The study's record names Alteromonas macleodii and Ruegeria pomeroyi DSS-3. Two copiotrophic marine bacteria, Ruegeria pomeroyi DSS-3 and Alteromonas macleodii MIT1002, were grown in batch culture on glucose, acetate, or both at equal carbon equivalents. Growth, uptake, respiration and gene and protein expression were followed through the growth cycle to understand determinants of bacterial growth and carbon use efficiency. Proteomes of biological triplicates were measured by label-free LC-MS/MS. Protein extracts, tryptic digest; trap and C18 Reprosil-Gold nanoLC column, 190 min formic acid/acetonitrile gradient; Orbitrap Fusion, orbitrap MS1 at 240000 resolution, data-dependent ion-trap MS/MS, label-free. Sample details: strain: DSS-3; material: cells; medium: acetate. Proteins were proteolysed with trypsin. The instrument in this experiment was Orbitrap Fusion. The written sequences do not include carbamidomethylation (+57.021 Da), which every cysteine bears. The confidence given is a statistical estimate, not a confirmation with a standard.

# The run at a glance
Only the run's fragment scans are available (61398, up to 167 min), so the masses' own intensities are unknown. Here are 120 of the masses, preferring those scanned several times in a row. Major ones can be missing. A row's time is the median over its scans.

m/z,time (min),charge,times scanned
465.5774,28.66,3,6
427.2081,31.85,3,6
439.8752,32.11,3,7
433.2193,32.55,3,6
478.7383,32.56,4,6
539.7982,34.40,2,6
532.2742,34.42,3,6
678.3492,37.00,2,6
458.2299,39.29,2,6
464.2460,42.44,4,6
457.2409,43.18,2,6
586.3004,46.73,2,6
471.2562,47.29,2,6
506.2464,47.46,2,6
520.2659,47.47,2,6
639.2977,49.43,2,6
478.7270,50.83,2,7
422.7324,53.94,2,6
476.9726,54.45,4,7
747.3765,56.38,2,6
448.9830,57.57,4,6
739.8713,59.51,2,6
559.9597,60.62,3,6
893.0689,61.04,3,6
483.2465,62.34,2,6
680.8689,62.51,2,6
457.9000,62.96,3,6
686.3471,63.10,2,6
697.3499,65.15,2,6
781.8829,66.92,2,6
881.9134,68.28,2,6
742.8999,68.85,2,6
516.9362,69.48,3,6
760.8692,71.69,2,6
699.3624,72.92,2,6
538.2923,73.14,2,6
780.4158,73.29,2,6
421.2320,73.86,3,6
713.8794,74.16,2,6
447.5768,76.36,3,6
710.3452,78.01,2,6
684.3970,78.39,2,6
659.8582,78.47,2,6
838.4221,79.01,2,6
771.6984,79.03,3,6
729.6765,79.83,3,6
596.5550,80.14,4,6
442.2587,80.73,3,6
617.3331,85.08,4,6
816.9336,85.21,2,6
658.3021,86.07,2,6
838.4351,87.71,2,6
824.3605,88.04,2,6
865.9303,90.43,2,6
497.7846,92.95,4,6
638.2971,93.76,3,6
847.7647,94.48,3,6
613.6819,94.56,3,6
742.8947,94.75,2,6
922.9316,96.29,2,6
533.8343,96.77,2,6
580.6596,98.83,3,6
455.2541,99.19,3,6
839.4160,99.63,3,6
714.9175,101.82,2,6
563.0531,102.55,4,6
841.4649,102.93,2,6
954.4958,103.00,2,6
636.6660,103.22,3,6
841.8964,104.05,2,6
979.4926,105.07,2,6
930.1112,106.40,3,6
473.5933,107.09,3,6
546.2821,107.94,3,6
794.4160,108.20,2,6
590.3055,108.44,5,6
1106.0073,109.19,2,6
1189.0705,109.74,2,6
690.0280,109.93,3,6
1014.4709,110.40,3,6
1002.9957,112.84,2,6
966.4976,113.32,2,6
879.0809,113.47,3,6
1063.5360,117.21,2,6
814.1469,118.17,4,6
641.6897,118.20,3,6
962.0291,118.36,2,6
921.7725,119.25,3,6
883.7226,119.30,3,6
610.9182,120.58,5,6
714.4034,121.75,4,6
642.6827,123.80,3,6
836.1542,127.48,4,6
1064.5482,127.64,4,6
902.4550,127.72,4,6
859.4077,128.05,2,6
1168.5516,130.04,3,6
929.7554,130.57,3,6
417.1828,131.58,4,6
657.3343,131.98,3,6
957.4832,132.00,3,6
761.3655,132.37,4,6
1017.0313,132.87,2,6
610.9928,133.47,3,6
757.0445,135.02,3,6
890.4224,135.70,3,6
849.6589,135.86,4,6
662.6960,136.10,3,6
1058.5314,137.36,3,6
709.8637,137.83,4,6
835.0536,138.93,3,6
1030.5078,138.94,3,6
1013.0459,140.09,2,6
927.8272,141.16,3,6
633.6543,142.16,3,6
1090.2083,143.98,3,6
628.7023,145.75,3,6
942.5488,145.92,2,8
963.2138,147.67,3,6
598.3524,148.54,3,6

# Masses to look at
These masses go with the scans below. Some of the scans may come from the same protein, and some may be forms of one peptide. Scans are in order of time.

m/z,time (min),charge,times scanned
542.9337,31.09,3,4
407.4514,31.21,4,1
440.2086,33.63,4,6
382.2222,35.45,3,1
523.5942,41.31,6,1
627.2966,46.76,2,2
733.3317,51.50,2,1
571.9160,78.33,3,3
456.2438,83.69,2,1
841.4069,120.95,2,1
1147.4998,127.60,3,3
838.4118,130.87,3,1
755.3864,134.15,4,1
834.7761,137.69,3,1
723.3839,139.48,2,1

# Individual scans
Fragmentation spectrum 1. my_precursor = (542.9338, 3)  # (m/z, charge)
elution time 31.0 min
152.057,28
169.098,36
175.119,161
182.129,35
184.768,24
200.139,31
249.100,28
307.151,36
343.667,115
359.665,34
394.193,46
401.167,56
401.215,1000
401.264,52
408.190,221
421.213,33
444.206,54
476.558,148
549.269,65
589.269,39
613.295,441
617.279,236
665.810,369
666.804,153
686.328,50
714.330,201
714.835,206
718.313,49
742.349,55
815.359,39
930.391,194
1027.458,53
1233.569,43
Identified fragments: 401.22 y3 | 613.30 y5 | 665.81 y11(2+) | 617.28 y10(2+) | 714.84 y12(2+) M+1 | 714.33 y12(2+) | 175.12 y1 | 476.56 y12(3+) | 549.27 internal PPPEQ | 444.21 y11(3+) | 686.33 internal PPPEQH | 718.31 internal PPEQHE | 307.15 y5(2+) | 169.10 internal AP | 182.13 b2-H2O | 200.14 b2
Likeliest peptide: KAPPPEQHEPDPER - 99%
Protein: Uncharacterized protein (SPO2499, Q5LQJ1)

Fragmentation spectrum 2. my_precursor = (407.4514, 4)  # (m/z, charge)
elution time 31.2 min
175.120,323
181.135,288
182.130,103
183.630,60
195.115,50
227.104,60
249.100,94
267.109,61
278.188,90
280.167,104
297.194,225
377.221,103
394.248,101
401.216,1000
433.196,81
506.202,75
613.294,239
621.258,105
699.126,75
Same neutral mass as scan 1, at another charge and at about the same time. Recurring here: scan 1's y1, y3 and y5.
Identified fragments: 401.22 y3 | 175.12 y1 | 613.29 y5 | 297.19 b3 | 280.17 b3-NH3 | 182.13 b2-H2O | 377.22 b4-NH3 | 394.25 b4 | 249.10 internal HE-H2O | 267.11 internal HE | 227.10 internal PE | 195.12 internal PP
Likeliest peptide: KAPPPEQHEPDPER - 90%
Protein: Uncharacterized protein (SPO2499, Q5LQJ1)

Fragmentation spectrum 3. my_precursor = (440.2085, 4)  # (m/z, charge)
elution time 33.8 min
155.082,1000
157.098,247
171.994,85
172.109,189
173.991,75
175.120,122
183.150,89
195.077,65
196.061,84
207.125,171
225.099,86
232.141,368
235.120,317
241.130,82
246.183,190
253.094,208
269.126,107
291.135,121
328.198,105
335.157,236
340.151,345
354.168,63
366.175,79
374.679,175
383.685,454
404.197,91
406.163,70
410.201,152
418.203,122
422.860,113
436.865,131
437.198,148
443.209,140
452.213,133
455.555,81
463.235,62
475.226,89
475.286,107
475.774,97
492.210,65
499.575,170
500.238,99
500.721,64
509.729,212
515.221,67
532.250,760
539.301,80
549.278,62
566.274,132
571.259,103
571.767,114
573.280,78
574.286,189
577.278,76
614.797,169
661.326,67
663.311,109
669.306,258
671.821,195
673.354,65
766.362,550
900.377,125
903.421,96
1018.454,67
Identified fragments: nothing assigned
Likeliest peptide: unknown

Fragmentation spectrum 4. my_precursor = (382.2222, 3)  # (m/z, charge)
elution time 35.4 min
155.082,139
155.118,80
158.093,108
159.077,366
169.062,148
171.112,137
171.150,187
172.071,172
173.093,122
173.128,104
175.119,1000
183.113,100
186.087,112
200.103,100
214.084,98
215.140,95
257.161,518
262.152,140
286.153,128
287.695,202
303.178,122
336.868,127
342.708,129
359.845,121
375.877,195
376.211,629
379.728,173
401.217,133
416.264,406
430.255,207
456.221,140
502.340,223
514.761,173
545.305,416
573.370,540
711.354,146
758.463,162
Identified fragments: nothing assigned
Likeliest peptide: no confident match

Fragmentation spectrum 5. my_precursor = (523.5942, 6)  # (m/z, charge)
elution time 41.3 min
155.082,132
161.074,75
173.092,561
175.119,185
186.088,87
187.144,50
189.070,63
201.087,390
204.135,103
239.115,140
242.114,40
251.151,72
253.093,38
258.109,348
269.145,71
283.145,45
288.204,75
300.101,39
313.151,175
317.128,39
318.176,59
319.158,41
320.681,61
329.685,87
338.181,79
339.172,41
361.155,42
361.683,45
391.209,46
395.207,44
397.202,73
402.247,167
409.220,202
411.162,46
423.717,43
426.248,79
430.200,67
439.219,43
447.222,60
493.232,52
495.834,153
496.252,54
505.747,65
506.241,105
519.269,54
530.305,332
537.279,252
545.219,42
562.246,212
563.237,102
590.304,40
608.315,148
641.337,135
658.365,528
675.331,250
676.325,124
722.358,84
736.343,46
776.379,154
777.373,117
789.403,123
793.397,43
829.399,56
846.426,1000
Identified fragments: nothing assigned
Likeliest peptide: not identified
Several fragments fit a peptide of similar m/z: HTVAQANATLDENGK [z=3] - 204.14 y2 | 239.12 b2 | 318.18 y3 | 338.18 b3 | 409.22 b4 | 447.22 y4 | 537.28 b5 | 562.25 y5 | 608.32 b6 | 675.33 y6 | 722.36 b7 | 776.38 y7 | 793.40 b8

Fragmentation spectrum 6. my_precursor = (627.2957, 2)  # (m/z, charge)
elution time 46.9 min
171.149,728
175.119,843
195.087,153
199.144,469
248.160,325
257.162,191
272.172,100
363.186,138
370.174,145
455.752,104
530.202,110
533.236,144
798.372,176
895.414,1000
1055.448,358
Identified fragments: 895.41 y8 | 171.15 a2 | 199.14 b2 | 1055.45 y9 | 248.16 y2 | 370.17 internal PSNA | 533.24 internal PSNAY | 363.19 y3
Likeliest peptide: VVCPSNAYDTK - 99%
Protein: Acetoin dehydrogenase complex, E1 component, beta subunit (acoB, Q5LLX4)

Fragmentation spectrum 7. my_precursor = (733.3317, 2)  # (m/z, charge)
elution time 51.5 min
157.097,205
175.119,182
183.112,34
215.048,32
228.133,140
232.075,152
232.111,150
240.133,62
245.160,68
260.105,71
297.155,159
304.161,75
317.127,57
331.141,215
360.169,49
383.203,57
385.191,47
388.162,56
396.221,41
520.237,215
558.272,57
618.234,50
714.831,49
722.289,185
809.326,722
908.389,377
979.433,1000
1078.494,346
Identified fragments: 979.43 y9 | 809.33 y7 | 908.39 y8 | 1078.49 y10 | 331.14 internal VAC | 520.24 y4 | 157.10 b2 | 722.29 y6 | 175.12 y1 | 232.08 internal AC | 232.11 internal CV-CO | 228.13 b3 | 304.16 y2 | 260.11 internal CV | 558.27 b6 | 388.16 b4 | 618.23 y5-NH3 | 360.17 a4
Likeliest peptide: GVACVAVSSDSEER - 99%
Protein: Thioredoxin domain-containing protein (SPO1160, Q5LU95)

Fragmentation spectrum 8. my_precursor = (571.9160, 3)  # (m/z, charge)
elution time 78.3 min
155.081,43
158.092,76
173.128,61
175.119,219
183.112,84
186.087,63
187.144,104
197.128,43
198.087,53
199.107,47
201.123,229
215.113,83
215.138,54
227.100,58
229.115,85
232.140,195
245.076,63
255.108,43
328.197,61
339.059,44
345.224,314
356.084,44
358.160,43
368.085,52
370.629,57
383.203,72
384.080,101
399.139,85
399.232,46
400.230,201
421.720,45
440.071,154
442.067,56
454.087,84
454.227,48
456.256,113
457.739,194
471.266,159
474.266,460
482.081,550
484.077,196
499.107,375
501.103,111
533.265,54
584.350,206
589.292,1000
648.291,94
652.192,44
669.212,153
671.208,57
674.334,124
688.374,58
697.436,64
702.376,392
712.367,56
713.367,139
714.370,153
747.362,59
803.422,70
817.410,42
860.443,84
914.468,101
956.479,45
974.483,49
Identified fragments: nothing assigned
Likeliest peptide: no confident match

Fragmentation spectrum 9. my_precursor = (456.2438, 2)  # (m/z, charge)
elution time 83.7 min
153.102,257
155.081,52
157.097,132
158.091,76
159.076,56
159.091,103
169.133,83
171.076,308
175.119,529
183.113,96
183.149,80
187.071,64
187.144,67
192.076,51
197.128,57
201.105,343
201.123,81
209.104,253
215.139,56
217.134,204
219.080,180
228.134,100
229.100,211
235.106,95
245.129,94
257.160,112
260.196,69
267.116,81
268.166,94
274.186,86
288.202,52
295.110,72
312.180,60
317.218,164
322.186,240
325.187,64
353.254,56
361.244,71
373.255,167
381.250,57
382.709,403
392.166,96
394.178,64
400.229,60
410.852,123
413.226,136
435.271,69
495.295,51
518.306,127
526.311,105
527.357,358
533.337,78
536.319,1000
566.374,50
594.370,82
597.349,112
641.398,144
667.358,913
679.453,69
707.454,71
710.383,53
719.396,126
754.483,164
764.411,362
Identified fragments: 536.32 y4 | 667.36 y5 | 175.12 y1 | 382.71 y6(2+) | 764.41 y6 | 217.13 a2 | 373.26 y3 | 518.31 y4-H2O | 257.16 y2-NH3 | 392.17 internal PMY | 245.13 b2 | 274.19 y2 | 158.09 y1-NH3 | 394.18 internal MYV
Likeliest peptide: FPMYVVR - 99%
Protein: cytochrome-c oxidase (ccoN-1, Q5LMN7)
Probably co-isolated: GVLNPIGLK [z=2] - 157.10 b2 | 260.20 y2 | 317.22 y3 | 527.36 y5 | 641.40 y6 | 754.48 y7

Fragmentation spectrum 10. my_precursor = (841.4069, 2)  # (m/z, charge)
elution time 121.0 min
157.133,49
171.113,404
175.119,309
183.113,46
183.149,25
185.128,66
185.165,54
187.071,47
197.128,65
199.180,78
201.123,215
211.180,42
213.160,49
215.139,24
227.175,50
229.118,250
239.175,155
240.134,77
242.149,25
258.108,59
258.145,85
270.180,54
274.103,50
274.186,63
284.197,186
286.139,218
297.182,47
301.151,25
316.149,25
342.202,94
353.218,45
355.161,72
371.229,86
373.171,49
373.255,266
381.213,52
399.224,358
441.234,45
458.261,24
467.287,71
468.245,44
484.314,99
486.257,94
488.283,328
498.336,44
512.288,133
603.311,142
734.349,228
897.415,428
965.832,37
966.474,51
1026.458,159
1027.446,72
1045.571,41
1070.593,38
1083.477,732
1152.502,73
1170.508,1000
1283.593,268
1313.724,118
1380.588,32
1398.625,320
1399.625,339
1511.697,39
Identified fragments: 1170.51 y10 | 1083.48 y9 | 897.42 y7 | 171.11 b2 | 399.22 b4 | 1399.63 y12 M+1 | 488.28 y4 | 1398.63 y12 | 175.12 y1 | 1283.59 y11 | 373.26 y3 | 229.12 internal LD | 734.35 y6 | 201.12 internal LS | 284.20 b3 | 1026.46 y8 | 603.31 y5 | 342.20 internal LLD | 371.23 a4 | 258.15 internal LSG | 199.18 internal LL-CO | 240.13 internal LSG-H2O | 1152.50 y10-H2O | 274.19 y2 | 381.21 b4-H2O | 227.18 internal LL | 274.10 internal SGE | 373.17 internal DLSG | 187.07 internal GE | 183.11 internal LS-H2O | 1511.70 y13 | 316.15 internal DLS
Likeliest peptide: GLLDLSGEYMDDVVR - 99%
Protein: cytochrome-c oxidase (ccoN-1, Q5LMN7)

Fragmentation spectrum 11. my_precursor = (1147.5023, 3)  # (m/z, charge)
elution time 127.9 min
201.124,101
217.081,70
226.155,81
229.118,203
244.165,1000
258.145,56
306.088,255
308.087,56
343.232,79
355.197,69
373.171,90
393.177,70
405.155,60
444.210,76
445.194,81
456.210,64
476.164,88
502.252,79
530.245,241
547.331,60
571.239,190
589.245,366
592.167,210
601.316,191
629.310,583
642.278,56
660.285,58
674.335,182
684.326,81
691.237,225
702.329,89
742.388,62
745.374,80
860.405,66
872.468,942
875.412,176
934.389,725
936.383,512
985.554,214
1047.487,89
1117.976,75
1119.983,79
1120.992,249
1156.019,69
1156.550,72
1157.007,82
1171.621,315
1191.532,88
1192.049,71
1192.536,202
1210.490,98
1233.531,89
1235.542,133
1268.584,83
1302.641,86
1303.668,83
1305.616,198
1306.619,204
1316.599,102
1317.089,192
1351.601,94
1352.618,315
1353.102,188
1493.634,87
Identified fragments: nothing assigned
Likeliest peptide: not identified

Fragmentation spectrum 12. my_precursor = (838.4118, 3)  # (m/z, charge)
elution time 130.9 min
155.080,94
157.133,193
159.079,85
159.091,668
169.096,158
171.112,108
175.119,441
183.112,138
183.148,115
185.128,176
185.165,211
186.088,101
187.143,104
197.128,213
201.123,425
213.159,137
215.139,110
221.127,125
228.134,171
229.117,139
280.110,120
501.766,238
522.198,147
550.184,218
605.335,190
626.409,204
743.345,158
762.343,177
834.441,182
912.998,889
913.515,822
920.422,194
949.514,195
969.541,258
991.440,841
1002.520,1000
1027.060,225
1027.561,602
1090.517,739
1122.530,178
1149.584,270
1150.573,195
Identified fragments: nothing assigned
Likeliest peptide: not identified

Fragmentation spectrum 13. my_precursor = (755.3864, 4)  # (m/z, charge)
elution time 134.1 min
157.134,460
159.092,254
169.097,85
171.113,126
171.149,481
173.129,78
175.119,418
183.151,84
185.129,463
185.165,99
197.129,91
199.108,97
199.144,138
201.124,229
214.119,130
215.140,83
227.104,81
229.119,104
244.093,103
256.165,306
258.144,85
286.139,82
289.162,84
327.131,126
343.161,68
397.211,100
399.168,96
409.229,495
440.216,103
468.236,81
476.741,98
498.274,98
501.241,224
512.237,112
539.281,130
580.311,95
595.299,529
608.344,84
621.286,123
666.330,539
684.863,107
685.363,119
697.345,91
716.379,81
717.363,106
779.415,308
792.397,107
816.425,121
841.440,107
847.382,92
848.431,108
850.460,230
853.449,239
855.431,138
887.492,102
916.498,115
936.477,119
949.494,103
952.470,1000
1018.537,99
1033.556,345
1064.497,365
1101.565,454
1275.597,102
Identified fragments: nothing assigned
Likeliest peptide: unassigned

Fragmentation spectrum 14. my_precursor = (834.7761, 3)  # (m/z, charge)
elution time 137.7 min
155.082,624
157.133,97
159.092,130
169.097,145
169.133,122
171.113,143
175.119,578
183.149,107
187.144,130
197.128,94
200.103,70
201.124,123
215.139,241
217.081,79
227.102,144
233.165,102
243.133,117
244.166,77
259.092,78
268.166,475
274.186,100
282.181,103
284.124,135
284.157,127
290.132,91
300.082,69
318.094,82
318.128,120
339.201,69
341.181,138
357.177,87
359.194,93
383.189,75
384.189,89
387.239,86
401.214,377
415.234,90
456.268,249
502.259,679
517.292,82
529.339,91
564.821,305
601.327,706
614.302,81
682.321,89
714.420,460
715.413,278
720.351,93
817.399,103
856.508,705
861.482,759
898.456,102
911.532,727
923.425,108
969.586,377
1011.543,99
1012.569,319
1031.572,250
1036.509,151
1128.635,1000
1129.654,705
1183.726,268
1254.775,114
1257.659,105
Identified fragments: 1128.64 y10 | 861.48 y7 | 601.33 b6 | 502.26 y4 | 175.12 y1 | 268.17 internal PGL | 714.42 y6 | 401.21 y3 | 564.82 y10(2+) | 1031.57 y9 | 215.14 internal IE-CO | 169.10 internal PA | 227.10 internal EP | 171.11 internal IG | 341.18 b4-H2O | 284.16 b3-H2O | 201.12 internal SI | 243.13 internal IE | 1257.66 y11 | 282.18 internal PAL | 898.46 b9 | 1011.54 b10 | 359.19 b4 | 415.23 internal PGLF | 384.19 y3-NH3 | 217.08 internal SE | 259.09 internal EE
Likeliest peptide: TSIGIEEPALFSEPGLFLVTPER - 98%
Protein: Thioredoxin domain-containing protein (SPO1160, Q5LU95)
Probably co-isolated: GPEMATLLPLMQVIR [z=2] - 155.08 b2 | 284.12 b3 | 856.51 y7 | 969.59 y8 | 1183.73 y10

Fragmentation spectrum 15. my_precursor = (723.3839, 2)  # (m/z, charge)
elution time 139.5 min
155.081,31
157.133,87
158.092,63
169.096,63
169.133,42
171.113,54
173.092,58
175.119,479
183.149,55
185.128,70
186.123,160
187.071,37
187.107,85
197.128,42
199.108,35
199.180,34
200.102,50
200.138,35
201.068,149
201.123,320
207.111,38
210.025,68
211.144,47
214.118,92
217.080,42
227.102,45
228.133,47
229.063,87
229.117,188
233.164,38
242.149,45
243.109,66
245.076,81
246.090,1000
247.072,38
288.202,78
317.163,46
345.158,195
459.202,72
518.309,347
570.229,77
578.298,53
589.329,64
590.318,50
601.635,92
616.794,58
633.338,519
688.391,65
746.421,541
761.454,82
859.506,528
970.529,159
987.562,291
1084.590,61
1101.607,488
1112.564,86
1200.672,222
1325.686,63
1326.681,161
Identified fragments: 246.09 b2 | 746.42 y6 | 859.51 y7 | 633.34 y5 | 1101.61 y9 | 175.12 y1 | 518.31 y4 | 201.12 internal ID-CO | 987.56 y8 | 1200.67 y10 | 345.16 b3 | 229.12 internal ID | 186.12 internal NV-CO | 970.53 y8-NH3 | 214.12 internal NV | 229.06 b2-NH3 | 288.20 y2 | 570.23 b5-NH3 | 459.20 b4 | 243.11 internal NQ | 158.09 y1-NH3 | 1084.59 y9-NH3 | 317.16 a3 | 242.15 internal QL
Likeliest peptide: MNVNQLIDMVIR - 99%
Protein: Uncharacterized protein (SPO2499, Q5LQJ1)

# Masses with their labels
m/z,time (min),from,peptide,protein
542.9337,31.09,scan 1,KAPPPEQHEPDPER,Uncharacterized protein (Q5LQJ1)
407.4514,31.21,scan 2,KAPPPEQHEPDPER,Uncharacterized protein (Q5LQJ1)
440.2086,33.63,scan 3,unlabelled,-
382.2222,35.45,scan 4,unlabelled,-
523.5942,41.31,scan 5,unlabelled,-
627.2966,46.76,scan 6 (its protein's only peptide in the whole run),VVCPSNAYDTK,acoB (rests on one peptide)
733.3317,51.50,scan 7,GVACVAVSSDSEER,Thioredoxin domain-containing protein (Q5LU95)
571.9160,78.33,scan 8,unlabelled,-
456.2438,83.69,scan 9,FPMYVVR,ccoN-1
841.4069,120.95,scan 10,GLLDLSGEYMDDVVR,ccoN-1
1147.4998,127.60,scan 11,unlabelled,-
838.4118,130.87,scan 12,unlabelled,-
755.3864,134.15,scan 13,unlabelled,-
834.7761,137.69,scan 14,TSIGIEEPALFSEPGLFLVTPER,Thioredoxin domain-containing protein (Q5LU95)
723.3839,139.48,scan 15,MNVNQLIDMVIR,Uncharacterized protein (Q5LQJ1)

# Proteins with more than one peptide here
- Scans 1, 2 and 15: 2 peptides of Uncharacterized protein (SPO2499, Q5LQJ1). These scans cover residues 1-12 and 39-52 of its 71 residues.
- Scans 7 and 14: 2 peptides of Thioredoxin domain-containing protein (SPO1160, Q5LU95). These scans cover residues 63-76 and 114-136 of its 178 residues.
- Scans 9 and 10: 2 peptides of cytochrome-c oxidase (ccoN-1, Q5LMN7). These scans cover residues 56-70 and 490-496 of its 535 residues.